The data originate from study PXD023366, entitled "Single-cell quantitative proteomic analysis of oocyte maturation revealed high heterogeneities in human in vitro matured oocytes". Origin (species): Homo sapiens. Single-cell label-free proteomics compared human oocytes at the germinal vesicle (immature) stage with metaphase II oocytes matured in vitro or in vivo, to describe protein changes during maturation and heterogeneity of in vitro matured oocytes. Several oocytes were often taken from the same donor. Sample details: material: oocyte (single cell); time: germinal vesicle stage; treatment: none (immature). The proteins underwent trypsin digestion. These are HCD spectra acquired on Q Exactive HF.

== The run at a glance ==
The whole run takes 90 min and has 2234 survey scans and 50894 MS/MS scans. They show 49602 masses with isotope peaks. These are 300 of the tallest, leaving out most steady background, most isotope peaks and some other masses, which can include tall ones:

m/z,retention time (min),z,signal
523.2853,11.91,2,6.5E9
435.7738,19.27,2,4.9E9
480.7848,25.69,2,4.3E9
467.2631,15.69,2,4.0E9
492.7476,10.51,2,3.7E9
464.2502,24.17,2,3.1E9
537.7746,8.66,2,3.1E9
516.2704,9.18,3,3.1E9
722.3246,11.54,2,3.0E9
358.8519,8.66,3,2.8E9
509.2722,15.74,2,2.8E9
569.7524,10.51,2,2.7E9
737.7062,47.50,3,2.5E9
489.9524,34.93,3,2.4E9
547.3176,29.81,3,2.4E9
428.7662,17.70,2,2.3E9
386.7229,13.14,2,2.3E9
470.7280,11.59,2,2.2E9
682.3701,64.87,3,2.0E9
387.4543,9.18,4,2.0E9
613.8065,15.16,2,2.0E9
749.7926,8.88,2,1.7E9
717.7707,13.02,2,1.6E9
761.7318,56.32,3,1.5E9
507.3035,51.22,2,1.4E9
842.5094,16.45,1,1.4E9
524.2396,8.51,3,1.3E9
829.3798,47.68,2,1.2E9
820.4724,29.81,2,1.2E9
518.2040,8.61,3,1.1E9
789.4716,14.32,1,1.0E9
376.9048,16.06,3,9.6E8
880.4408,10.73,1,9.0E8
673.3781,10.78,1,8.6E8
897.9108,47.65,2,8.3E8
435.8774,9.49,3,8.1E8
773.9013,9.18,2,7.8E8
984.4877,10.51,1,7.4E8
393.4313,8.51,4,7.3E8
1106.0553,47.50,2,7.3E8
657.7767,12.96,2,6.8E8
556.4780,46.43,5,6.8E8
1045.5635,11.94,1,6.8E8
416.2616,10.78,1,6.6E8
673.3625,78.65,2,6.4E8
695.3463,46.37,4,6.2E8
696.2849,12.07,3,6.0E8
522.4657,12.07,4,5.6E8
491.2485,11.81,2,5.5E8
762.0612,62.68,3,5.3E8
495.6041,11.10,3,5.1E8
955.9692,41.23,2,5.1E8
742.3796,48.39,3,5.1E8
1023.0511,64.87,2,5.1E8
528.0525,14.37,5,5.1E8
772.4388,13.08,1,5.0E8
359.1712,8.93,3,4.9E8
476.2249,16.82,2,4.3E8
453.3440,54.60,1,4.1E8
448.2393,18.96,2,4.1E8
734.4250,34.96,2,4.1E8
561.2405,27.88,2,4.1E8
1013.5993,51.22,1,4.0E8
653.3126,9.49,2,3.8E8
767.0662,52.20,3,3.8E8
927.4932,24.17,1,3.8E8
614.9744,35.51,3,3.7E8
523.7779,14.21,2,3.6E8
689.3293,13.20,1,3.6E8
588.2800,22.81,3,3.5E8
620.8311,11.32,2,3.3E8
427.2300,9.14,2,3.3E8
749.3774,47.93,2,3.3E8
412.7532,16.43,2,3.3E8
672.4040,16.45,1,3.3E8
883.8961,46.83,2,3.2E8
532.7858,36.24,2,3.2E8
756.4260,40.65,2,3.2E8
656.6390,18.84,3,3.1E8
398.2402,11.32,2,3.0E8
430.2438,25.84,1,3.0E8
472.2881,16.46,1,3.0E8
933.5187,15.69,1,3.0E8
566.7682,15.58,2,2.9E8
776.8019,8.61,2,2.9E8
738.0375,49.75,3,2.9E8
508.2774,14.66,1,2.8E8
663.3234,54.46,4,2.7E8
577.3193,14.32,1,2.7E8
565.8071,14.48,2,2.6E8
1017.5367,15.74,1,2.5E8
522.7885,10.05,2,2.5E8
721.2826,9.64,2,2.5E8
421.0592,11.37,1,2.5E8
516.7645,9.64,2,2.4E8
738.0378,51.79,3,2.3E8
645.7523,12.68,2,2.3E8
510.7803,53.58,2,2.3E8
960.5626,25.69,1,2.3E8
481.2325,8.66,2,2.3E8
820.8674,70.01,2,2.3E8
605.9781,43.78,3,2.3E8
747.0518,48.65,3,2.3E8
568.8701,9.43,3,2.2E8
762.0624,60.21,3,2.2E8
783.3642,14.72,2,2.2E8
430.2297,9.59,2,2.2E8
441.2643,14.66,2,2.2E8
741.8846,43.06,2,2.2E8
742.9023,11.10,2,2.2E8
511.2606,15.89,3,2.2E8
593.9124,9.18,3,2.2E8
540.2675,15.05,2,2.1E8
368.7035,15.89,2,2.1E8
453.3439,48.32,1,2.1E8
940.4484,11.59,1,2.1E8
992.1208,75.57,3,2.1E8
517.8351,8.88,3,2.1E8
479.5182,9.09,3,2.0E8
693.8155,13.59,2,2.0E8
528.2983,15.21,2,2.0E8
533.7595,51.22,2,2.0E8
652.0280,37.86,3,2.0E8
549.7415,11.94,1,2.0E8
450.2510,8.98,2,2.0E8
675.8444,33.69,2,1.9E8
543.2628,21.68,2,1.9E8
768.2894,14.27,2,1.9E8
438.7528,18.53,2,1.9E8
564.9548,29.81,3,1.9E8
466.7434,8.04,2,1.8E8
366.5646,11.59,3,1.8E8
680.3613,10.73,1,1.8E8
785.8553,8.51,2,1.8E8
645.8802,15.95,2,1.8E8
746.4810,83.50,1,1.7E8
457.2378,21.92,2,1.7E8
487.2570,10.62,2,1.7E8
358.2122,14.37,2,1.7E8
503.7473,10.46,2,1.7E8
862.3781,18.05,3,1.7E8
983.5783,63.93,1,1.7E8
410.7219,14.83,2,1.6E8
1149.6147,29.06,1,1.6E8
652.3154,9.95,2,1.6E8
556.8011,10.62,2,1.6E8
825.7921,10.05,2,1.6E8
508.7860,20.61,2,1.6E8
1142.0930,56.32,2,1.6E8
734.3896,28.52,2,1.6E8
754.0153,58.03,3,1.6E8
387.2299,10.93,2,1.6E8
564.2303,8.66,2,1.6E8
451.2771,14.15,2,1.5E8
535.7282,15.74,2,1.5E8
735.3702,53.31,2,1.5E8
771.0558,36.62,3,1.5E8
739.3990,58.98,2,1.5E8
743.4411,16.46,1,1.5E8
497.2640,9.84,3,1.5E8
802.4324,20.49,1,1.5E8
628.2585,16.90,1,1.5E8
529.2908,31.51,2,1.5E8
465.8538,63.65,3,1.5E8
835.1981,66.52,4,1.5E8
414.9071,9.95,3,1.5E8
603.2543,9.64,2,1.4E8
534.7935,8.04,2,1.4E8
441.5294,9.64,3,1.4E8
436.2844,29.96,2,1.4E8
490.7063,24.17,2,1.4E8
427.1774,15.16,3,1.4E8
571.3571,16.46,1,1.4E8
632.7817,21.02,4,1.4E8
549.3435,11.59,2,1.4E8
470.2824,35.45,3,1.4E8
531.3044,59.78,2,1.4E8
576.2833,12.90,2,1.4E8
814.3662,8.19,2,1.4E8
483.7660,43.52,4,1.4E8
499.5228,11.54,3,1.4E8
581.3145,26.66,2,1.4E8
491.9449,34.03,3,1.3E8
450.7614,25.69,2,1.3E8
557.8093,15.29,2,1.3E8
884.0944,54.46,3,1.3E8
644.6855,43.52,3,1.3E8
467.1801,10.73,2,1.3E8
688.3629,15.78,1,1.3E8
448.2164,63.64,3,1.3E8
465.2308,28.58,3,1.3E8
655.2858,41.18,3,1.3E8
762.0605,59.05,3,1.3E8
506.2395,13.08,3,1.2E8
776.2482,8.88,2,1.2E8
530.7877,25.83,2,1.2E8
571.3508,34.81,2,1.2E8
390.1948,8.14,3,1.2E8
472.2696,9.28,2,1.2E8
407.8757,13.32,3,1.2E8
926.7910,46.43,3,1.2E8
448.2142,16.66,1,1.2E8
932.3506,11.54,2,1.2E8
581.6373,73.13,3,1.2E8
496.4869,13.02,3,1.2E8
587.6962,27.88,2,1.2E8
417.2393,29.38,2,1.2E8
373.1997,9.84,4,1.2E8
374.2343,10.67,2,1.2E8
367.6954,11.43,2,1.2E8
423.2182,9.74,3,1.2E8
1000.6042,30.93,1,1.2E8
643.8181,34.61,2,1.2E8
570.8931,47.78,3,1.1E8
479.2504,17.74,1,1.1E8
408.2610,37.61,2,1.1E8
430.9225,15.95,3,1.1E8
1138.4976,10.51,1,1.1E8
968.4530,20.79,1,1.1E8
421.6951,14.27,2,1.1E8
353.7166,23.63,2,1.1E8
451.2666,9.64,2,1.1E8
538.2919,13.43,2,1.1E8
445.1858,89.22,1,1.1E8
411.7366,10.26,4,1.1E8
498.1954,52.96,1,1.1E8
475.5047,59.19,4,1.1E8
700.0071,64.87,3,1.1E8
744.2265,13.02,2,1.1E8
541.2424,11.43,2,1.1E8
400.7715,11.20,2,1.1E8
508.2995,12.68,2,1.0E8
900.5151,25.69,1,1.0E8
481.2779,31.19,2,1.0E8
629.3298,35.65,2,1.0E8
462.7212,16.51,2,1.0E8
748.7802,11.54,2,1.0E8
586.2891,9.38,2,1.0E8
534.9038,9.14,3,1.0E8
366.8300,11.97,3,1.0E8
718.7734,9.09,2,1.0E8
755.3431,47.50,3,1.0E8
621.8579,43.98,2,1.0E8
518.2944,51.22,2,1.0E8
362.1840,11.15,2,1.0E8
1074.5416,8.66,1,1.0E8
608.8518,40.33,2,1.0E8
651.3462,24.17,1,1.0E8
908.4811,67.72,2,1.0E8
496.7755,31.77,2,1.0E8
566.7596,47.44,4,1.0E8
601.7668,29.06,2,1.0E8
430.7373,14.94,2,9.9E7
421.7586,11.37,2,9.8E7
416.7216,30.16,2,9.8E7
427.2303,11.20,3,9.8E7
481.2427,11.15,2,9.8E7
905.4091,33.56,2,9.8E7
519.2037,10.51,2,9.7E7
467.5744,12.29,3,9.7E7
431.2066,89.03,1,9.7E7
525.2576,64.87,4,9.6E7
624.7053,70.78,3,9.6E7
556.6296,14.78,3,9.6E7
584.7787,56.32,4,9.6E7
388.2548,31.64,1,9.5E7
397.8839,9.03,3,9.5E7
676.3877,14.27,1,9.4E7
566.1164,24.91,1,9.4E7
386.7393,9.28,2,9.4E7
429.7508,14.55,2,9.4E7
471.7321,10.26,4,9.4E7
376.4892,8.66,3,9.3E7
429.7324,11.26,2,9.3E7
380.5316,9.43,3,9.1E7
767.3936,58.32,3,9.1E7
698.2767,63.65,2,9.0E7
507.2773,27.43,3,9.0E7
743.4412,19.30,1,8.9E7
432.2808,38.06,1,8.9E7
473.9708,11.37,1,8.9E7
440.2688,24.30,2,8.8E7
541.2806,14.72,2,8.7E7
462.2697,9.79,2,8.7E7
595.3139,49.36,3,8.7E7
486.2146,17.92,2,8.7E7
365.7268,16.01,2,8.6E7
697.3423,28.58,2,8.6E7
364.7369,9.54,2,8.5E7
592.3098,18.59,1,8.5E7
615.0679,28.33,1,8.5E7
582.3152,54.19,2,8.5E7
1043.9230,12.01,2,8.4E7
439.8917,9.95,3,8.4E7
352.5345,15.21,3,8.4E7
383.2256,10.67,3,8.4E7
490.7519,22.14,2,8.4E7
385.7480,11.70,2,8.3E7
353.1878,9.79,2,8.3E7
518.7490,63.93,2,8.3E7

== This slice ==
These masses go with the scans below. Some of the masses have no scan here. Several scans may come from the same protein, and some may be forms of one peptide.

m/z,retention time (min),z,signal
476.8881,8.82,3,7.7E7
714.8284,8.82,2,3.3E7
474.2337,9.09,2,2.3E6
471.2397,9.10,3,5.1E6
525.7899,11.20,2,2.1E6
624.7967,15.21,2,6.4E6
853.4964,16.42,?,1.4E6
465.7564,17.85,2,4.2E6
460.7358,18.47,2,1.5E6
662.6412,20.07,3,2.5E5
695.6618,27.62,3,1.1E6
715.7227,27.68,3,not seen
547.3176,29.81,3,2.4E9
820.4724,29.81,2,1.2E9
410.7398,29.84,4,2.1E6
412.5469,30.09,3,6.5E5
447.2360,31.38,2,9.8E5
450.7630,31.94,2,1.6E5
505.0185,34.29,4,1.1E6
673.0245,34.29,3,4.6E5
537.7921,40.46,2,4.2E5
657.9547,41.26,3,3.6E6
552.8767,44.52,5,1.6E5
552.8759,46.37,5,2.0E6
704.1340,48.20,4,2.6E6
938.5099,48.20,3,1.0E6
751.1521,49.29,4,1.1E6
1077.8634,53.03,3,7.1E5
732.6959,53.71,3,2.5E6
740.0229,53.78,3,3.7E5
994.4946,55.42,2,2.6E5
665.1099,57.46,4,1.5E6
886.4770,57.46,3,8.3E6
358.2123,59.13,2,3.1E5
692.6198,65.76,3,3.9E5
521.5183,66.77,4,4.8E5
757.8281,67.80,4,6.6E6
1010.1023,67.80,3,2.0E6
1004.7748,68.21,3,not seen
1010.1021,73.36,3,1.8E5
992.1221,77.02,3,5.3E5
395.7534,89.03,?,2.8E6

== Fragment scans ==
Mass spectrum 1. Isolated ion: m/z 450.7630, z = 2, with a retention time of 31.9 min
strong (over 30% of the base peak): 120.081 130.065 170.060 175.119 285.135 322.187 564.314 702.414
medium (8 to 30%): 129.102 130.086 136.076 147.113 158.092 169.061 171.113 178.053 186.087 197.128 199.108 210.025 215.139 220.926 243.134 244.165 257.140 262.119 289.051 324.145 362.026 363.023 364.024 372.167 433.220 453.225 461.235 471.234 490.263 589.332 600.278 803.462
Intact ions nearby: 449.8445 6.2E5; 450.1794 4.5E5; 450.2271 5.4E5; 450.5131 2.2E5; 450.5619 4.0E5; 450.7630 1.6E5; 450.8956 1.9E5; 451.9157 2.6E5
Peptide: PTLVEVSR
Reliability: 0.99
Source protein: Albumin (ALB, P02768)
Fragment ions: 175.119 (y1), 702.414 (y6), 803.462 (y7), 589.332 (y5), 171.113 (a2), 158.092 (y1-NH3), 199.108 (b2), 490.263 (y4)

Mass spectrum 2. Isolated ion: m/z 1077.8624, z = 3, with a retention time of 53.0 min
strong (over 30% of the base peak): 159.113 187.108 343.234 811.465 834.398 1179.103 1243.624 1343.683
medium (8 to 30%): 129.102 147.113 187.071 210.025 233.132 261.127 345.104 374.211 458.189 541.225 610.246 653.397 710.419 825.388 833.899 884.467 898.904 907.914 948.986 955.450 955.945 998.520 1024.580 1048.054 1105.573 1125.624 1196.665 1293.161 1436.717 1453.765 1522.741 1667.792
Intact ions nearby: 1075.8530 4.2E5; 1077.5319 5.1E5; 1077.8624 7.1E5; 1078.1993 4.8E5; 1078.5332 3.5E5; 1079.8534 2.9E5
Peptide: SVGDGETVEFDVVEGEKGAEATNVTGPGGVPVK isolated at M+1
Reliability: 0.99
Source protein: Y-box-binding protein 2 (YBX2, Q9Y2T7)
Fragment ions: 159.113 (a2), 343.234 (y3), 1243.624 (y25(2+)), 187.108 (b2), 1343.683 (y27(2+)), 811.465 (y9), 1179.103 (y24(2+)), 710.419 (y8), 1293.161 (y26(2+)), 1522.741 (y31(2+)), 1453.765 (y16), 1105.573 (y23(2+)), 653.397 (y7), 998.520 (y21(2+)), 1436.717 (y29(2+)), 1125.624 (y12), 129.102 (y1-H2O), 187.071 (int(GE)), 1048.054 (y22(2+)), 147.113 (y1), 1196.665 (y13), 1024.580 (y11), 948.986 (y20(2+)), 884.467 (y19(2+))

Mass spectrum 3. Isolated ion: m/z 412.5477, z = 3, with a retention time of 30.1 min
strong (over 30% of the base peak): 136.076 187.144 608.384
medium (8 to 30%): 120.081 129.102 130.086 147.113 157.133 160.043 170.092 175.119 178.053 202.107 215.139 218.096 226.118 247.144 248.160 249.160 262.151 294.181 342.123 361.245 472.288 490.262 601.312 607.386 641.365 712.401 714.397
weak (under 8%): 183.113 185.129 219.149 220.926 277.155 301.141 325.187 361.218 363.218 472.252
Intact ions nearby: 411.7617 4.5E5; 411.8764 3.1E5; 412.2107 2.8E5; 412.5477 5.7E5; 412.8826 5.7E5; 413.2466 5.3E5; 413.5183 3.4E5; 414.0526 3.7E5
Peptide: NMIYITCHLK
Reliability: 0.70
Source protein: Zona pellucida sperm-binding protein 3 (ZP3, P21754) (or a close relative), if the peptide is right
Fragment ions: 136.076 (immonium Y), 129.102 (y1-H2O), 601.312 (y5), 147.113 (y1), 130.086 (y1-NH3), 218.096 (a2), 714.397 (y6)

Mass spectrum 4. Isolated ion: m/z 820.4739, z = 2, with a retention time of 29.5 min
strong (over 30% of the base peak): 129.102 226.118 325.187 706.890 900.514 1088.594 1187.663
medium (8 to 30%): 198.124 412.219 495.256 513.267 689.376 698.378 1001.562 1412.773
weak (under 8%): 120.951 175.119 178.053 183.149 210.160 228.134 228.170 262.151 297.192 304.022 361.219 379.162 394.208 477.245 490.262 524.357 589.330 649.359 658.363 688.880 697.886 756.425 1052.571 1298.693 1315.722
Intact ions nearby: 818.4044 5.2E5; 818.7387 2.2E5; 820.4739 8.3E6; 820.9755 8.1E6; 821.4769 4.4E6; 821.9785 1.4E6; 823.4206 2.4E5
Against scan 1, this peptide measures about 739.42 Da heavier. Recurring here: that scan's y1, y4 and y5.
Peptide: KVPQVSTPTLVEVSR
Reliability: 0.99
Source protein: Albumin (ALB, P02768)
Fragment ions: 706.890 (y13(2+)), 226.118 (int(PQ)), 900.514 (y8), 1088.594 (y10), 1187.663 (y11), 325.187 (int(VPQ)), 1412.773 (y13), 1001.562 (y9), 698.378 (y13-NH3(2+)), 198.124 (int(PQ-CO)), 412.219 (int(PQVS)), 513.267 (int(PQVST)), 490.262 (y4), 1315.722 (y12), 649.359 (y12-H2O(2+)), 697.886 (y13-H2O(2+)), 361.219 (y3), 589.330 (y5), 756.425 (y14(2+)), 228.170 (b2), 262.151 (y2), 175.119 (y1), 228.134 (int(QV)), 210.160 (b2-H2O), 658.363 (y12(2+)), 1298.693 (y12-NH3)

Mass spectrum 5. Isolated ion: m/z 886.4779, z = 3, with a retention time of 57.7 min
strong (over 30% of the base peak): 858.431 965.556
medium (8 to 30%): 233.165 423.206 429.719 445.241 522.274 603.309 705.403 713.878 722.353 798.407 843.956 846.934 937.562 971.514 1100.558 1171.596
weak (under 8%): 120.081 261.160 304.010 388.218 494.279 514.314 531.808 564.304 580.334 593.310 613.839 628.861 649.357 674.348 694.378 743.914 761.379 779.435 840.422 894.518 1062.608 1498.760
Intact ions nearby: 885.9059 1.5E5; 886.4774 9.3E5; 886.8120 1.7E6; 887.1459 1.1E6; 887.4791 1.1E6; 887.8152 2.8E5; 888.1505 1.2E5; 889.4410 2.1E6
Peptide: FIPRPPSVAPPPMVAEIPSAGTGPGSK
Reliability: 0.99
Source protein: Y-box-binding protein 2 (YBX2, Q9Y2T7)
Fragment ions: 858.431 (y10), 965.556 (b9), 846.934 (y18(2+)), 798.407 (y17(2+)), 937.562 (a9), 233.165 (a2), 1171.596 (y13), 971.514 (y11), 843.956 (b16(2+)), 522.274 (int(PPPMV)), 423.206 (int(PPPM)), 445.241 (y5), 429.719 (y10(2+)), 1100.558 (y12), 603.309 (y7), 593.310 (int(PPPMVA)), 388.218 (y4), 580.334 (b11(2+)), 1062.608 (b10), 761.379 (y9), 840.422 (y10-H2O), 120.081 (immonium F), 1498.760 (y16), 694.378 (b13(2+)), 628.861 (b12(2+)), 779.435 (b15(2+)), 894.518 (b8), 674.348 (y8), 261.160 (b2), 531.808 (b10(2+)), 743.914 (b14(2+)), 514.314 (b4)

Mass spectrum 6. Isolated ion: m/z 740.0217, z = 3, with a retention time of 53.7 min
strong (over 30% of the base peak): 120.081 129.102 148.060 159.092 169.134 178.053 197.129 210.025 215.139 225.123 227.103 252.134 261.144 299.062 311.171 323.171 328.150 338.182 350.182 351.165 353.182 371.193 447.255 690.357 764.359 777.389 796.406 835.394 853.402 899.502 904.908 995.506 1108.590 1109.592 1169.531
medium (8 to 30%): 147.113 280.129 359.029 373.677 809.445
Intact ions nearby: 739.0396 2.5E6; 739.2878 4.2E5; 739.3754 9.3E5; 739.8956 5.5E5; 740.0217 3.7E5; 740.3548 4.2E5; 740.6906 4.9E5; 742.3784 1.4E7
Peptide: unknown

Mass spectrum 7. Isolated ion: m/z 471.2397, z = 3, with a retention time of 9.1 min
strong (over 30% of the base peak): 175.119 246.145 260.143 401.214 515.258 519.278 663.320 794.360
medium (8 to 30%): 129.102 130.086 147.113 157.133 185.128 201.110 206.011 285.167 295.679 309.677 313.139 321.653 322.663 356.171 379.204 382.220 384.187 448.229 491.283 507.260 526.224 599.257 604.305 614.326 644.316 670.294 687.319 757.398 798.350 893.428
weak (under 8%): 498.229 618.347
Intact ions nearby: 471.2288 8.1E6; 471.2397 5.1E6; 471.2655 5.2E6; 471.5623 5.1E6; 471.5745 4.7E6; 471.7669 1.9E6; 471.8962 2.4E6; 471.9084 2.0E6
Peptide: RQPHVMSQWSR
Reliability: 0.99
Source protein: Zona pellucida sperm-binding protein 3 (ZP3, P21754)
Fragment ions: 260.143 (b4(2+)), 519.278 (b4), 794.360 (y6), 663.320 (y5), 175.119 (y1), 309.677 (b5(2+)), 893.428 (y7), 491.283 (a4), 448.229 (y3), 285.167 (b2), 382.220 (b3), 618.347 (b5)

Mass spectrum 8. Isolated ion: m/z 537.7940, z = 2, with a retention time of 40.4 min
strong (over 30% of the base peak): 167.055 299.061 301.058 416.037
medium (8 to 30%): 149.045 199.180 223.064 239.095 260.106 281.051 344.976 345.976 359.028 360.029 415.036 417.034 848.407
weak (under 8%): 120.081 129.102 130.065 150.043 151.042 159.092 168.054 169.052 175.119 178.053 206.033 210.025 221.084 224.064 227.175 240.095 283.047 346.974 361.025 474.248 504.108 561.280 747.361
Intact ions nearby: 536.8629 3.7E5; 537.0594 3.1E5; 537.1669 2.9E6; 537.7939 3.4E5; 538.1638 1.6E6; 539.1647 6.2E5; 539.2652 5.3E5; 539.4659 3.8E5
Peptide: LITWSPVCR
Reliability: 0.85
Source protein: Glutathione peroxidase 1 (GPX1, P07203)
Fragment ions: 848.407 (y7), 199.180 (a2), 561.280 (y5), 474.248 (y4), 175.119 (y1), 747.361 (y6), 159.092 (immonium W), 227.175 (b2)

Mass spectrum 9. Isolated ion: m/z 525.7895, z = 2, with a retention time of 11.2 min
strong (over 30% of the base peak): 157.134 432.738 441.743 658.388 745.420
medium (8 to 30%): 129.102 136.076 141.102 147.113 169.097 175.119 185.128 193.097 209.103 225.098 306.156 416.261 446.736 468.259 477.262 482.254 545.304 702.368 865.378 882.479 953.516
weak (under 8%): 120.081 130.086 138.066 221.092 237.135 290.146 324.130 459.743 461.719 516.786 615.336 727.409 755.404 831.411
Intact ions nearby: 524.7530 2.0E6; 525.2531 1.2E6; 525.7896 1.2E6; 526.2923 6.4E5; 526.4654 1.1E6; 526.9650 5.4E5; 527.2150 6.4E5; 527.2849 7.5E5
Peptide: PAHSLEQLR
Reliability: 0.99
Source protein: Oocyte-expressed protein homolog (OOEP, A6NGQ2)
Fragment ions: 745.420 (y6), 441.743 (y7(2+)), 432.738 (y7-H2O(2+)), 658.388 (y5), 175.119 (y1), 882.479 (y7), 209.103 (int(AH)), 141.102 (a2), 545.304 (y4), 477.262 (y8(2+)), 306.156 (b3), 225.098 (int(HS)), 468.259 (y8-H2O(2+)), 953.516 (y8), 416.261 (y3), 169.097 (b2), 516.786 (p-H2O(2+)), 727.409 (y6-H2O)

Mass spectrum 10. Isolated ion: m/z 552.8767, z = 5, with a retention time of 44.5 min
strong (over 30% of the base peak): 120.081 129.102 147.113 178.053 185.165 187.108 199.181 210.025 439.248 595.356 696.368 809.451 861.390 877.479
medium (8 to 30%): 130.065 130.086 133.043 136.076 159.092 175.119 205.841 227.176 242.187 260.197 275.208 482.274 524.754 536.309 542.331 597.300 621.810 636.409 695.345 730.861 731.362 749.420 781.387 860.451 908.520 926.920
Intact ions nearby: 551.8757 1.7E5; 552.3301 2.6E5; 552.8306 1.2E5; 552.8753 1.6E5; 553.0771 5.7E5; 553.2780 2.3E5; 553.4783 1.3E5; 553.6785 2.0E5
Peptide: LVRPEVDVMC(cam)TAFHD(-h2o)NEETFLKK
Reliability: 0.35
Other possibilities: LVRPEVDVMC(cam)TAFHDNE(-h2o)ETFLKK (confidence 0.25); LVRPEVDVMC(cam)TAFHDNEE(-h2o)TFLKK (confidence 0.25)
Source protein: Albumin (ALB, P02768)
Fragment ions under the best match: 809.451 (b7), 129.102 (y1-H2O), 120.081 (immonium F), 595.356 (b5), 185.165 (a2), 147.113 (y1), 781.387 (y13(2+)), 130.086 (y1-NH3), 926.920 (y15(2+)), 133.043 (immonium C(cam)), 621.810 (y10(2+)), 908.520 (b8), 731.362 (y12(2+) 13C), 730.861 (y12(2+)), 275.208 (y2), 636.409 (y5), 695.345 (y11(2+)), 242.187 (int(LK)), 482.274 (int(VRPE))

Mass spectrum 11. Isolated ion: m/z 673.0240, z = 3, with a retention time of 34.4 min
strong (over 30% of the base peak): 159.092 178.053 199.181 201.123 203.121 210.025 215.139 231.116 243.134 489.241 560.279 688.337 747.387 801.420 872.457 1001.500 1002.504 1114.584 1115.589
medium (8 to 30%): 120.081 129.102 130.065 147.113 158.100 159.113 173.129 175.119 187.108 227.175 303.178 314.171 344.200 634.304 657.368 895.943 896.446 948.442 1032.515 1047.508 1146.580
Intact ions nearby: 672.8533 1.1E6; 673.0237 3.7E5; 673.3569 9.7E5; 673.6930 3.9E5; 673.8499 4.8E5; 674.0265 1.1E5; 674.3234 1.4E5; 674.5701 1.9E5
Peptide: LISVETDIVVDHYKEEK
Reliability: 0.90
Source protein: Heat shock protein 75 kDa, mitochondrial (TRAP1, Q12931)
Fragment ions: 199.181 (a2), 896.446 (y15(2+) 13C), 129.102 (y1-H2O), 227.175 (b2), 895.943 (y15(2+)), 1146.580 (y9), 147.113 (y1), 1047.508 (y8), 948.442 (y7)
Apparently also in the isolation window: MVLEALQAGEQR, charge 2, m/z 672.85; its peaks: 175.119 (y1), 231.116 (b2), 303.178 (y2), 344.200 (b3), 489.241 (y4), 560.279 (y5), 657.368 (b6), 688.337 (y6), 801.420 (y7), 872.457 (y8), 1001.500 (y9), 1114.584 (y10)

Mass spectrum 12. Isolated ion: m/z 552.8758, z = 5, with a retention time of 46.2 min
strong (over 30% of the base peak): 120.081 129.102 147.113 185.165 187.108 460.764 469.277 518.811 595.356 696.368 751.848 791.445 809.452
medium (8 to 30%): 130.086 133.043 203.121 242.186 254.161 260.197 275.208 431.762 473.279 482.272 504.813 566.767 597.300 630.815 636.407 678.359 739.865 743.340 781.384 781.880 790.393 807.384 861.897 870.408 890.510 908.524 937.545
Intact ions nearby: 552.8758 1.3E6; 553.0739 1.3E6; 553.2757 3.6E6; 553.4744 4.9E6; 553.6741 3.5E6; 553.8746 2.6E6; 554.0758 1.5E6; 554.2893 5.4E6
Peptide: no confident match

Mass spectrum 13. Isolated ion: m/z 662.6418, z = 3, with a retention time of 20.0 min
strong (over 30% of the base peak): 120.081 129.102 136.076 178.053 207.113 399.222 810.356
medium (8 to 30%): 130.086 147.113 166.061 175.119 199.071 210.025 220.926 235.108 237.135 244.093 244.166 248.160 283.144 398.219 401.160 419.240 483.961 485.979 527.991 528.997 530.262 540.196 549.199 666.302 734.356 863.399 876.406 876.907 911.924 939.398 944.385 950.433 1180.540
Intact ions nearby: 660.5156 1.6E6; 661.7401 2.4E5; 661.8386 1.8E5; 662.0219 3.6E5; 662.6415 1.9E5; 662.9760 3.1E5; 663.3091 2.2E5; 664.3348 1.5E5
Peptide: YAAEQDKGALEGSSC(cam)PFR
Reliability: 0.99
Source protein: Heme oxygenase 2 (HMOX2, P30519)
Fragment ions: 136.076 (immonium Y), 207.113 (a2), 120.081 (immonium F), 810.356 (y7), 235.108 (b2), 175.119 (y1), 939.398 (y8), 876.907 (y16(2+) 13C), 1180.540 (y11), 876.406 (y16(2+)), 419.240 (y3), 666.302 (y5), 911.924 (y17(2+)), 244.093 (int(QD))

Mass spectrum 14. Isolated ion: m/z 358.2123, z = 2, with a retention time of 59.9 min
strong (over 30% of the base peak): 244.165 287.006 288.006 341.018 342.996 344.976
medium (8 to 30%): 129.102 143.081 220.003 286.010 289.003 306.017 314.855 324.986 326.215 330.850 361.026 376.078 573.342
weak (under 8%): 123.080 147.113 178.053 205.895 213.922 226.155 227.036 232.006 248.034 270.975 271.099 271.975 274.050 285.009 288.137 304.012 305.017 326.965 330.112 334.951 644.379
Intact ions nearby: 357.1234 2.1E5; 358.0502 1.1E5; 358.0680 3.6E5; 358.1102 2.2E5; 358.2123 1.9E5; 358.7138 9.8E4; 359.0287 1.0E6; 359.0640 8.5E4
Peptide: AACLLPK
Reliability: 0.60
Source protein: Albumin (ALB, P02768), if the peptide is right
Fragment ions: 244.165 (y2), 143.081 (b2), 573.342 (y5), 129.102 (y1-H2O), 644.379 (y6), 226.155 (y2-H2O), 147.113 (y1)

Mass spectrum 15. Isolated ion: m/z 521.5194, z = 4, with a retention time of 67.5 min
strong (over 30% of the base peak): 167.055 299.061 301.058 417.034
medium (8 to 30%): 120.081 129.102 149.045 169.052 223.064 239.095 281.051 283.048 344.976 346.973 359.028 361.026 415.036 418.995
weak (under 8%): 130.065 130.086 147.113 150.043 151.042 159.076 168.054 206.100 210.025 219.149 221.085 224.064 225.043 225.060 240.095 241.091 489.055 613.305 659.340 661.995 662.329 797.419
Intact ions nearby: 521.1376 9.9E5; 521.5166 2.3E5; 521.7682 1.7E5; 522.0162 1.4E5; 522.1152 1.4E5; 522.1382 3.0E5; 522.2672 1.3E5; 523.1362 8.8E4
Peptide: VFDEFKPLVEEPQNLIK plus a potassium ion in place of a proton (+37.956 Da), site not determined
Reliability: 0.25
Source protein: Albumin (ALB, P02768), if the peptide is right
Fragment ions: 120.081 (immonium F), 129.102 (y1-H2O), 219.149 (a2), 662.329 (y16(3+) 13C), 147.113 (y1), 659.340 (y11(2+)), 130.086 (y1-NH3), 661.995 (y16(3+))

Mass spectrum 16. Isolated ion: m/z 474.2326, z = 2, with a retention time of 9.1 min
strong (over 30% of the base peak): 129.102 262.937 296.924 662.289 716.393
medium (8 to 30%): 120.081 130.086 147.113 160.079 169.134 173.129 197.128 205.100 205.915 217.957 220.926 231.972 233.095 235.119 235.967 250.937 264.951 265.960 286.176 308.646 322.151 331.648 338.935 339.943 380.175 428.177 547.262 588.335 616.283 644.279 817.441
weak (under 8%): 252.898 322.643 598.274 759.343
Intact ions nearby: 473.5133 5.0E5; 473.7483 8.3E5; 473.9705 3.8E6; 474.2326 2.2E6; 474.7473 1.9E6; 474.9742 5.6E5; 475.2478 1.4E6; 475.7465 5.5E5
Peptide: PHSPQDPVA
Reliability: 0.99
Source protein: Oocyte-expressed protein homolog (OOEP, A6NGQ2)
Fragment ions: 662.289 (b6), 235.119 (b2), 644.279 (b6-H2O), 331.648 (b6(2+)), 380.175 (b7(2+)), 547.262 (b5), 322.151 (b3), 428.177 (int(SPQD)), 286.176 (y3), 322.643 (b6-H2O(2+)), 759.343 (b7)

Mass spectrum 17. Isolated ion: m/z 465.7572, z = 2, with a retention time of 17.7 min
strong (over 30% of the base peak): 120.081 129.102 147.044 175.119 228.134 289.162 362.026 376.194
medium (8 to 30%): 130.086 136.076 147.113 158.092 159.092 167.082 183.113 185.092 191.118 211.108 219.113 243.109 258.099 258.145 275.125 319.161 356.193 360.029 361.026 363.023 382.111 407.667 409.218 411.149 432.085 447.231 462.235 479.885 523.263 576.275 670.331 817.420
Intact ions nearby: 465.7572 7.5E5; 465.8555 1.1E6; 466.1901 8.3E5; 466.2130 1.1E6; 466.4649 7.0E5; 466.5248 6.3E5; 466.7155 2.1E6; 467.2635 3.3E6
Peptide: LNQLWEK
Reliability: 0.98
Source protein: Alpha-2-macroglobulin receptor-associated protein (LRPAP1, P30533)
Fragment ions: 228.134 (b2), 129.102 (y1-H2O), 147.113 (y1), 462.235 (y3), 817.420 (y6), 409.218 (y6(2+)), 130.086 (y1-NH3), 211.108 (b2-NH3), 356.193 (b3), 258.145 (y2-H2O), 159.092 (immonium W)

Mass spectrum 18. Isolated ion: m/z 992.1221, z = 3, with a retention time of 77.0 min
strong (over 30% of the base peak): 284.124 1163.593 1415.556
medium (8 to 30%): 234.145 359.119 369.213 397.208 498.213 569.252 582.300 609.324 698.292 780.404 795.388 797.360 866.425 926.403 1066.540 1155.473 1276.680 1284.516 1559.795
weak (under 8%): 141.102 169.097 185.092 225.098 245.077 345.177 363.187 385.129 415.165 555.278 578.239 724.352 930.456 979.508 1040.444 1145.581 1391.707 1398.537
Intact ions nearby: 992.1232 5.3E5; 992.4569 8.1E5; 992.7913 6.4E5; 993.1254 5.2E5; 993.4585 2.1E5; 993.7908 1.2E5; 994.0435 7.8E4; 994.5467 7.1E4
Peptide: SHC(cam)IAEVENDEMPADLPSLAADFVESK
Reliability: 0.99
Source protein: Albumin (ALB, P02768)
Fragment ions: 1163.593 (y11), 284.124 (int(PAD)), 1415.556 (b12), 1284.516 (b11), 797.360 (b7), 1559.795 (y15), 866.425 (y8), 698.292 (b6), 369.213 (int(PSLA)), 397.208 (int(PADL)), 582.300 (y11(2+)), 795.388 (y7), 926.403 (b8), 609.324 (y5), 569.252 (b5), 1066.540 (y10), 780.404 (y15(2+)), 1155.473 (b10), 359.119 (int(END)), 498.213 (b4), 234.145 (y2), 1276.680 (y12), 979.508 (y9), 1391.707 (y13), 385.129 (b3), 724.352 (y6), 225.098 (b2), 169.097 (int(PA)), 578.239 (b10(2+)), 555.278 (int(PSLAAD)), 415.165 (int(MPAD)), 363.187 (y3), 245.077 (int(DE)), 1398.537 (b12-NH3), 345.177 (y3-H2O), 185.092 (int(PS)), 141.102 (int(PA-CO)), 1145.581 (y11-H2O), 1040.444 (b9)

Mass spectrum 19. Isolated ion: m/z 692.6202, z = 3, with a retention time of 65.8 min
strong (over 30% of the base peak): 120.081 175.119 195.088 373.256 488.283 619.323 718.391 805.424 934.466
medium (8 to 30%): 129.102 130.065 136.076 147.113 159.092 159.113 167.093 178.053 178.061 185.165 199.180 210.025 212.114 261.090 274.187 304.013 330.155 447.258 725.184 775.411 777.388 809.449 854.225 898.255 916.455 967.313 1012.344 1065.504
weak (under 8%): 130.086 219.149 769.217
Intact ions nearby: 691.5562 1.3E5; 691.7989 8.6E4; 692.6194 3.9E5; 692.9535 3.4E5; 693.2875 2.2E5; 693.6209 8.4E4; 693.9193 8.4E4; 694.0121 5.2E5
Peptide: GHYTEGAELMESVMDVVR and an iron(III) ion in place of three protons (+52.911 Da), position not fixed by the fragments
Reliability: 0.90
Source protein: Tubulin beta-8 chain (TUBB8, Q3ZCM7)
Fragment ions: 619.323 (y5), 805.424 (y7), 195.088 (b2), 934.466 (y8), 175.119 (y1), 373.256 (y3), 488.283 (y4), 718.391 (y6), 136.076 (immonium Y), 1065.504 (y9), 167.093 (a2), 916.455 (y8-H2O), 274.187 (y2), 898.255 (b8), 330.155 (a3), 261.090 (int(ME)), 769.217 (b7)

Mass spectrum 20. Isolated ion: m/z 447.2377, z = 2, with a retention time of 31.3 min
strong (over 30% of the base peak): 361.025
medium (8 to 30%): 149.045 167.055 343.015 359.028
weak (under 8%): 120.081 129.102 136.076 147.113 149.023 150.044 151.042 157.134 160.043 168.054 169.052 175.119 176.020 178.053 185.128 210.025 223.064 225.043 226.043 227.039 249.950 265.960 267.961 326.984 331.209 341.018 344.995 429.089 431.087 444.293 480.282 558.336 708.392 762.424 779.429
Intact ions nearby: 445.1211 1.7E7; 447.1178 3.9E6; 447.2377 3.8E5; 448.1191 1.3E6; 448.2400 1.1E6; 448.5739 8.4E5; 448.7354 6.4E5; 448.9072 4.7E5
Peptide: MGFNIGVR
Reliability: 0.90
Source protein: Trafficking protein particle complex subunit 3 (TRAPPC3, O43617)
Fragment ions: 120.081 (immonium F), 762.424 (y7), 558.336 (y5), 175.119 (y1), 331.209 (y3), 444.293 (y4)

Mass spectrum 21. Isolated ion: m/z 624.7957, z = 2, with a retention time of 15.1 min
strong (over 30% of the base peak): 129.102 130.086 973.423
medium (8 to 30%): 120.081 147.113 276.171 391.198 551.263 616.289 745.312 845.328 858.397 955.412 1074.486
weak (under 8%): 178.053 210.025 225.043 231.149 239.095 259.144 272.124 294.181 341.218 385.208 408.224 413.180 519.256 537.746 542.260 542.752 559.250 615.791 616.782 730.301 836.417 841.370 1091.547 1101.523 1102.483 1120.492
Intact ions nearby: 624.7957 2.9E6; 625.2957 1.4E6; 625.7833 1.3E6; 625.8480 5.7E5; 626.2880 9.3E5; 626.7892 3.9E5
Peptide: FKDLGEENFK plus a sodium ion in place of a proton (+21.982 Da), site not determined
Reliability: 0.90
Source protein: Albumin (ALB, P02768)
Fragment ions: 129.102 (y1-H2O), 973.423 (y8), 130.086 (y1-NH3), 120.081 (immonium F), 858.397 (y7), 551.263 (y9(2+)), 745.312 (y6), 391.198 (b3), 147.113 (y1), 955.412 (b8), 276.171 (b2), 1074.486 (a9), 616.289 (p-NH3(2+)), 615.791 (p-H2O(2+)), 294.181 (y2), 1102.483 (b9), 542.752 (y9-NH3(2+)), 1101.523 (y9), 841.370 (b7), 408.224 (y3), 259.144 (b2-NH3), 519.256 (y4-H2O), 542.260 (y9-H2O(2+))

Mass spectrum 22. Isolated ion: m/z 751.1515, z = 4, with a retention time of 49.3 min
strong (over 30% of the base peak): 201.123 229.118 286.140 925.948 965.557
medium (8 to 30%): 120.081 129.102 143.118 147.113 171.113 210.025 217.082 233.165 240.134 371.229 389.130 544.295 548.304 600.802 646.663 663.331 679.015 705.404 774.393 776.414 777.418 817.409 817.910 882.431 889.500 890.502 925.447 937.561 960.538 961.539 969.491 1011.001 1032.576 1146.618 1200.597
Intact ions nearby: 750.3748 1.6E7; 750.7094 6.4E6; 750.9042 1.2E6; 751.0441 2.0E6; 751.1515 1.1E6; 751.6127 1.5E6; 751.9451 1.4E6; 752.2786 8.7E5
Peptide: FIPRPPSVAPPPMVAEIPSAGTGPGSKGER isolated at M+2
Reliability: 0.60
Source protein: Y-box-binding protein 2 (YBX2, Q9Y2T7), if the peptide is right
Fragment ions: 965.557 (b9), 1200.597 (y13), 233.165 (a2), 600.802 (y13(2+)), 120.081 (immonium F), 969.491 (y20(2+)), 679.015 (y21(3+)), 646.663 (y20(3+)), 937.561 (a9)

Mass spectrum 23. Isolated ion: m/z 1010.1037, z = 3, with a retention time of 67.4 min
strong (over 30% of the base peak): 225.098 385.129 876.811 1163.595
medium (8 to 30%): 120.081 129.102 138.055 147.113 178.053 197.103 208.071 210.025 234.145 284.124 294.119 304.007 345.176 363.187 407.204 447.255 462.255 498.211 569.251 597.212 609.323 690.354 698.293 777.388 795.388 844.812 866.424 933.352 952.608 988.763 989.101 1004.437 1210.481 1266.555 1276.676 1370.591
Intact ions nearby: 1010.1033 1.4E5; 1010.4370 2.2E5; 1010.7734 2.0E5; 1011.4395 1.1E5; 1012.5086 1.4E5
Compared with scan 18, this peptide measures about 53.94 Da heavier. Recurring here: that scan's b6, y2, y3, y5, y7, y8, y11 and y12.
Peptide: SHC(cam)IAEVENDEM(ox)PADLPSLAADFVESK + a calcium ion in place of two protons (+37.947 Da) (site open)
Reliability: 0.90
Source protein: Albumin (ALB, P02768)
Fragment ions: 225.098 (b2), 1163.595 (y11), 876.811 (b15(2+)), 385.129 (b3), 234.145 (y2), 989.101 (p-CH4SO(3+) 13C), 609.323 (y5), 1276.676 (y12), 129.102 (y1-H2O), 345.176 (y3-H2O), 147.113 (y1), 498.211 (b4), 866.424 (y8), 988.763 (p-CH4SO(3+)), 569.251 (b5), 363.187 (y3), 698.293 (b6), 795.388 (y7), 1210.481 (b22(2+)), 597.212 (b10(2+)), 462.255 (y4), 933.352 (b16(2+)), 120.081 (immonium F), 197.103 (a2), 284.124 (int(PAD))

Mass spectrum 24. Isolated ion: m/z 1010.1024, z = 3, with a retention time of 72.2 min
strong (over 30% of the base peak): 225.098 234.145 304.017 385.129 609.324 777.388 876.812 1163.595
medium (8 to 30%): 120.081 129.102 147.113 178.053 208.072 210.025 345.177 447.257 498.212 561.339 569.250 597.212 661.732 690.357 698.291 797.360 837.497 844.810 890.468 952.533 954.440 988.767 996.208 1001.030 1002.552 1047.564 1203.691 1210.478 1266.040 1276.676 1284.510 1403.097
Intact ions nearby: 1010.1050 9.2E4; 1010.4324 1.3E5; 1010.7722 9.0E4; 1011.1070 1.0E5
Peptide: SHC(cam)IAEVENDEM(ox)PADLPSLAADFVESK with a calcium ion in place of two protons (+37.947 Da) (unlocalised)
Reliability: 0.40
Source protein: Albumin (ALB, P02768), if the peptide is right
Fragment ions: 225.098 (b2), 1163.595 (y11), 876.812 (b15(2+)), 385.129 (b3), 234.145 (y2), 609.324 (y5), 1276.676 (y12), 988.767 (p-CH4SO(3+)), 129.102 (y1-H2O), 147.113 (y1), 120.081 (immonium F), 345.177 (y3-H2O), 698.291 (b6), 569.250 (b5), 498.212 (b4), 797.360 (b7), 1284.510 (b11), 1266.040 (y23(2+)), 1210.478 (b22(2+))

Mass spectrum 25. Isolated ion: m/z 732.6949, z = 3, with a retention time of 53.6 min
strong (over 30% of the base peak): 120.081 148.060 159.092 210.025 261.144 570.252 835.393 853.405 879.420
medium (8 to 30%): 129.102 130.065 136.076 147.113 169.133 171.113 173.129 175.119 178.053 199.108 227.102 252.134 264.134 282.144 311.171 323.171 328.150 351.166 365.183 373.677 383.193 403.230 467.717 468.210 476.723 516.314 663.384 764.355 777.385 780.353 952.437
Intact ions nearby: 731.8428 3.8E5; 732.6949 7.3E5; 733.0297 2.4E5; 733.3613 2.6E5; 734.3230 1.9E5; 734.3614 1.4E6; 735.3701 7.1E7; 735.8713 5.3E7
Peptide: QPAAPETSAPVNSGDPTTTILE
Reliability: 0.60
Source protein: Y-box-binding protein 2 (YBX2, Q9Y2T7), if the peptide is right
Fragment ions: 261.144 (y2), 853.405 (b9), 148.060 (y1), 835.393 (b9-H2O), 570.252 (int(PVNSGD)), 351.166 (b4-NH3), 311.171 (int(PVN)), 764.355 (b8-H2O), 328.150 (int(PET))

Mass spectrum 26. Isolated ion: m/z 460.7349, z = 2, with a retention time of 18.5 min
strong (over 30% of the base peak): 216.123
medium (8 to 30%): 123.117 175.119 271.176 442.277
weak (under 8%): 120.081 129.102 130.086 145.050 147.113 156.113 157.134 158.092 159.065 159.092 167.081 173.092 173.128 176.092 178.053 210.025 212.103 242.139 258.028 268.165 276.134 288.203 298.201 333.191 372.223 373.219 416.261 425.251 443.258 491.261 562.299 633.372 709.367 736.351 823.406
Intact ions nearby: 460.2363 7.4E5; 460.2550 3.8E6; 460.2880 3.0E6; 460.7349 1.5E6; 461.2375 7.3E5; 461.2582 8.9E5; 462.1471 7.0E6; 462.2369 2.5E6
Peptide: PNFAGTWK
Reliability: 0.90
Source protein: Cellular retinoic acid-binding protein 1 (CRABP1, P29762)
Fragment ions: 120.081 (immonium F), 212.103 (b2), 709.367 (y6), 823.406 (y7), 129.102 (y1-H2O), 562.299 (y5), 147.113 (y1), 333.191 (y2), 159.092 (immonium W), 491.261 (y4), 130.086 (y1-NH3)

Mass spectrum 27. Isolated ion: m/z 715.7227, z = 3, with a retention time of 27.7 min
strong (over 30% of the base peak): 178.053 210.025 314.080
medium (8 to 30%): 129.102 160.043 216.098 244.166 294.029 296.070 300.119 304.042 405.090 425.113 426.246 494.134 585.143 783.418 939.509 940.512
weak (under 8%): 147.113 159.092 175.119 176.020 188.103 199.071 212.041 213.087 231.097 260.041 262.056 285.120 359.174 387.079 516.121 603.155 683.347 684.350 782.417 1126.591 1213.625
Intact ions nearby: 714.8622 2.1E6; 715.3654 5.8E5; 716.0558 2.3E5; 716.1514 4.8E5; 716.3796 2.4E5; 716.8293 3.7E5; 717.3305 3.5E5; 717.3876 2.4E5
Peptide: KLISVETDIVVDHYKEEK
Reliability: 0.60
Source protein: Heat shock protein 75 kDa, mitochondrial (TRAP1, Q12931), if the peptide is right
Fragment ions: 129.102 (y1-H2O), 147.113 (y1)

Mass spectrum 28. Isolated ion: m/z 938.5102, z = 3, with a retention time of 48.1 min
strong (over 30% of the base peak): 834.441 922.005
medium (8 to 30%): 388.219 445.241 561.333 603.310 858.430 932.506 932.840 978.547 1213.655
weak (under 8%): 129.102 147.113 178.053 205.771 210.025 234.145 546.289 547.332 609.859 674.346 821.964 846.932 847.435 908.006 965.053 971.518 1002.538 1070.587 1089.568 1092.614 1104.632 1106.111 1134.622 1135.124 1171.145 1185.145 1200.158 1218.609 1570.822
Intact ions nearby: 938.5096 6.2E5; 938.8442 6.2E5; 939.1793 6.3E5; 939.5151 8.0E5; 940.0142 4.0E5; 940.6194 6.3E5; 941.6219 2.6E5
Compared with scan 5, the neutral mass is about 156.10 Da heavier. Shared peaks include scan 5's y4, y5, y7, y8, y10, y11 and y18(2+). Moved by the same mass, divided by the ion's charge: that scan's b10(2+) to 609.859 (b11(2+) here), b14(2+) to 821.964 (b15(2+) here), b16(2+) to 922.005 (b17(2+) here).
Peptide: RFIPRPPSVAPPPMVAEIPSAGTGPGSK
Reliability: 0.90
Source protein: Y-box-binding protein 2 (YBX2, Q9Y2T7)
Fragment ions: 922.005 (b17(2+)), 858.430 (y10), 932.840 (p-NH3(3+)), 978.547 (b18(2+)), 388.219 (y4), 445.241 (y5), 932.506 (p-H2O(3+)), 561.333 (b10(2+)), 1213.655 (b24(2+)), 603.310 (y7), 847.435 (y18(2+) 13C), 1104.632 (b10-NH3), 1135.124 (b22(2+) 13C), 846.932 (y18(2+)), 129.102 (y1-H2O), 147.113 (y1), 674.346 (y8), 1185.145 (b23(2+)), 609.859 (b11(2+)), 1070.587 (b20(2+)), 1106.111 (b21(2+)), 821.964 (b15(2+)), 546.289 (y6), 971.518 (y11), 1134.622 (b22(2+)), 234.145 (y2)

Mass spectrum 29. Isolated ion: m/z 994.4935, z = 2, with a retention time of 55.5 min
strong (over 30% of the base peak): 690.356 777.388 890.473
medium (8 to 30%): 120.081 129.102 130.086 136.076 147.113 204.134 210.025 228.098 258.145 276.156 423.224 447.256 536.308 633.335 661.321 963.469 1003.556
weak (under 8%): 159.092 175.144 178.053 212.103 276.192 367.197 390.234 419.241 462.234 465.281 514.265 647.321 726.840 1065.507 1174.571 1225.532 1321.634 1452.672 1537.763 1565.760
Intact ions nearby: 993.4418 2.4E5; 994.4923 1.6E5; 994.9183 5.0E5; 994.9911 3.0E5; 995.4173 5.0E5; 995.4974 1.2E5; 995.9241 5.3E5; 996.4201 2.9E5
Peptide: YVRPGGGFEPNFMLFEK
Reliability: 0.99
Source protein: Glutathione peroxidase 1 (GPX1, P07203)
Fragment ions: 661.321 (b12(2+)), 423.224 (y3), 120.081 (immonium F), 963.469 (b9), 147.113 (y1), 129.102 (y1-H2O), 136.076 (immonium Y), 258.145 (y2-H2O), 130.086 (y1-NH3), 536.308 (y4), 276.156 (y2), 419.241 (b3), 1452.672 (b13), 1565.760 (b14), 212.103 (int(PGG)), 726.840 (b13(2+)), 1174.571 (b11), 1537.763 (a14), 1321.634 (b12)

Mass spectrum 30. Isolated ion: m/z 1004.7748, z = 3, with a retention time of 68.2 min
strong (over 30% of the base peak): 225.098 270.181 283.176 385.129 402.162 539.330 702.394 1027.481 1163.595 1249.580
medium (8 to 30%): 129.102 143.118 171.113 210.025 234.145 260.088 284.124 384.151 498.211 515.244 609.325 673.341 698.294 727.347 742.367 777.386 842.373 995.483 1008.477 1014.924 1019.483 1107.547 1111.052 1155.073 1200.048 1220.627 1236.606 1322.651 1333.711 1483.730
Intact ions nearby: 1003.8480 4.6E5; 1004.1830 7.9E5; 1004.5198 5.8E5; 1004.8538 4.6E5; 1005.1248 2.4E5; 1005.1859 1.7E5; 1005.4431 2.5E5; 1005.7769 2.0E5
Peptide: SHC(cam)IAEVENDEMPADLPSLAADFVESK and a potassium ion in place of a proton (+37.956 Da), position not fixed by the fragments
Reliability: 0.40
Source protein: Albumin (ALB, P02768), if the peptide is right
Fragment ions: 225.098 (b2), 1163.595 (y11), 385.129 (b3), 129.102 (y1-H2O), 234.145 (y2), 284.124 (int(PAD)), 609.325 (y5), 498.211 (b4), 698.294 (b6)

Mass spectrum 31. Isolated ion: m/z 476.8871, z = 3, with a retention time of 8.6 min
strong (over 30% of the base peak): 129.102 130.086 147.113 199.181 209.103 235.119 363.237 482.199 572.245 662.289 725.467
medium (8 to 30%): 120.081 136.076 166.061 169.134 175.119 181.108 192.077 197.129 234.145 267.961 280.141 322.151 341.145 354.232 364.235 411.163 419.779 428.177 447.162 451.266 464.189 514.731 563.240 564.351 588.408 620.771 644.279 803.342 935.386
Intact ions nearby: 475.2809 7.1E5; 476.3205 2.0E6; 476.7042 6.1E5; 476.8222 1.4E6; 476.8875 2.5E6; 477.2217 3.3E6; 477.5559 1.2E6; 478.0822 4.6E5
Relative to scan 16, this peptide measures about 481.19 Da heavier. Shifted by that mass, divided by the ion's charge: that scan's b3 to 803.342 (b8 here), b6(2+) to 572.245 (b11(2+) here), b7(2+) to 620.771 (b12(2+) here).
Peptide: AHASDPHSPQDPVA
Reliability: 0.99
Source protein: Oocyte-expressed protein homolog (OOEP, A6NGQ2)
Fragment ions: 209.103 (b2), 482.199 (b5), 572.245 (b11(2+)), 662.289 (int(PHSPQD)), 280.141 (b3), 341.145 (int(PQD)), 563.240 (b11-H2O(2+)), 181.108 (a2), 428.177 (int(SPQD)), 322.151 (int(PHS)), 411.163 (int(HASD)), 514.731 (b10(2+)), 803.342 (b8), 464.189 (b5-H2O), 620.771 (b12(2+))
Apparently also in the isolation window: ILHSLLKK, charge 2, m/z 476.32; its peaks: 147.113 (y1), 364.235 (b3), 451.266 (b4), 564.351 (b5), 588.408 (y5), 725.467 (y6)

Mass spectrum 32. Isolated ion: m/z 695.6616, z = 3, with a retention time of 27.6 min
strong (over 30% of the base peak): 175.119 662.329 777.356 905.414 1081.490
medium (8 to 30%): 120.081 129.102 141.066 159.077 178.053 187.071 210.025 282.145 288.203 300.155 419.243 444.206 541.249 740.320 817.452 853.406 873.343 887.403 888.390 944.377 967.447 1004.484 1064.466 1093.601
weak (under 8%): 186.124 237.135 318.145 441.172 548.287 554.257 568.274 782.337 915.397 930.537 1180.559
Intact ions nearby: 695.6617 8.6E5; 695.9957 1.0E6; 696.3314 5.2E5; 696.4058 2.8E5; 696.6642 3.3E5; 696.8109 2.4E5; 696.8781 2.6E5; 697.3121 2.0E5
Peptide: GEISSHELNNVQDNEMLR
Reliability: 0.99
Source protein: Sodium/hydrogen exchanger 6 (SLC9A6, Q92581)
Fragment ions: 905.414 (y7), 777.356 (y6), 662.329 (y5), 1081.490 (b10), 175.119 (y1), 888.390 (y7-NH3), 187.071 (b2), 967.447 (b9), 887.403 (y7-H2O), 159.077 (a2), 740.320 (b7), 419.243 (y3), 853.406 (b8), 282.145 (b3-H2O), 288.203 (y2), 1004.484 (y8), 300.155 (b3), 541.249 (b10(2+)), 444.206 (y7-H2O(2+)), 1064.466 (b10-NH3), 548.287 (y4), 441.172 (int(SSHE)), 1180.559 (b11)

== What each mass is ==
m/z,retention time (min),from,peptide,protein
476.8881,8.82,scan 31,AHASDPHSPQDPVA,OOEP
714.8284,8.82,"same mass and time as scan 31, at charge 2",AHASDPHSPQDPVA,OOEP
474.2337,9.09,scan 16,PHSPQDPVA,OOEP
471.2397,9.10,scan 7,RQPHVMSQWSR,ZP3
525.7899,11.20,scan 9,PAHSLEQLR,OOEP
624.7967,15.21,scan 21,"FKDLGEENFK plus a sodium ion in place of a proton (+21.982 Da), site not determined",ALB
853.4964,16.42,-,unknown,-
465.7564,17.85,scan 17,LNQLWEK,LRPAP1
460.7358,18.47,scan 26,PNFAGTWK,CRABP1
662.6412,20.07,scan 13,YAAEQDKGALEGSSC(cam)PFR,HMOX2
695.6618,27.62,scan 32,GEISSHELNNVQDNEMLR,SLC9A6
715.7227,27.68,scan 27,KLISVETDIVVDHYKEEK (uncertain),"TRAP1, if the peptide is right"
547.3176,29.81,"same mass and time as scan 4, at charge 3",KVPQVSTPTLVEVSR,ALB
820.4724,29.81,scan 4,KVPQVSTPTLVEVSR,ALB
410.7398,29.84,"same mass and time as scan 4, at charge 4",KVPQVSTPTLVEVSR,ALB
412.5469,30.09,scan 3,NMIYITCHLK (uncertain),"ZP3 (or a close relative), if the peptide is right"
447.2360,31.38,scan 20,MGFNIGVR,TRAPPC3
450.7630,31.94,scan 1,PTLVEVSR,ALB
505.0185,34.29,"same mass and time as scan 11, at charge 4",LISVETDIVVDHYKEEK,TRAP1
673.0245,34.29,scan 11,LISVETDIVVDHYKEEK,TRAP1
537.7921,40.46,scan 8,LITWSPVCR,GPX1
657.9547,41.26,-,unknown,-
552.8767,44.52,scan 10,LVRPEVDVMC(cam)TAFHD(-h2o)NEETFLKK (site uncertain),ALB
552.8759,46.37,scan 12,unknown,-
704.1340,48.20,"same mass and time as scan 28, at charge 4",RFIPRPPSVAPPPMVAEIPSAGTGPGSK,YBX2
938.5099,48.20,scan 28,RFIPRPPSVAPPPMVAEIPSAGTGPGSK,YBX2
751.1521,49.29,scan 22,FIPRPPSVAPPPMVAEIPSAGTGPGSKGER isolated at M+2 (uncertain),"YBX2, if the peptide is right"
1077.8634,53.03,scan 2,SVGDGETVEFDVVEGEKGAEATNVTGPGGVPVK isolated at M+1,YBX2
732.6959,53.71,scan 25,QPAAPETSAPVNSGDPTTTILE (uncertain),"YBX2, if the peptide is right"
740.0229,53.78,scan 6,unknown,-
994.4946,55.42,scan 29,YVRPGGGFEPNFMLFEK,GPX1
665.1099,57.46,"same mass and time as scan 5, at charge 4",FIPRPPSVAPPPMVAEIPSAGTGPGSK,YBX2
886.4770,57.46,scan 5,FIPRPPSVAPPPMVAEIPSAGTGPGSK,YBX2
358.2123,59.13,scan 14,AACLLPK (uncertain),"ALB, if the peptide is right"
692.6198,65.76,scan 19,"GHYTEGAELMESVMDVVR, carrying an iron(III) ion in place of three protons (+52.911 Da) at an undetermined site",TUBB8
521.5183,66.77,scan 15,VFDEFKPLVEEPQNLIK + a potassium ion in place of a proton (+37.956 Da) (site open) (only a guess),"ALB, if the peptide is right"
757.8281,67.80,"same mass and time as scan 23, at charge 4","SHC(cam)IAEVENDEM(ox)PADLPSLAADFVESK, carrying a calcium ion in place of two protons (+37.947 Da) at an undetermined site",ALB
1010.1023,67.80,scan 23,SHC(cam)IAEVENDEM(ox)PADLPSLAADFVESK with a calcium ion in place of two protons (+37.947 Da); the site is not settled,ALB
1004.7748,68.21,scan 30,SHC(cam)IAEVENDEMPADLPSLAADFVESK with a potassium ion in place of a proton (+37.956 Da) (unlocalised) (only a guess),"ALB, if the peptide is right"
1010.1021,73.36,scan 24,"SHC(cam)IAEVENDEM(ox)PADLPSLAADFVESK, carrying a calcium ion in place of two protons (+37.947 Da) at an undetermined site (only a guess)","ALB, if the peptide is right"
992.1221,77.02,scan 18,SHC(cam)IAEVENDEMPADLPSLAADFVESK,ALB
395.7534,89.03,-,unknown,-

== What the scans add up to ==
- Scans 1, 4, 10, 18, 21 and 23: 5 peptides of Albumin (ALB, P02768). These scans cover residues 35-44, 139-161, 311-337 and 438-452 of its 609 residues. Scans 14, 15, 24 and 30 may belong here too.
- Scans 2, 5 and 28: 3 peptides of Y-box-binding protein 2 (YBX2, Q9Y2T7). These scans cover residues 137-169 and 182-209 of its 364 residues. Scans 22 and 25 may belong here too.
- Scans 8 and 29: 2 peptides of Glutathione peroxidase 1 (GPX1, P07203). These scans cover residues 98-114 and 149-157 of its 203 residues.
- Scans 9, 16 and 31: 3 peptides of Oocyte-expressed protein homolog (OOEP, A6NGQ2). These scans cover residues 17-25 and 136-149 of its 149 residues.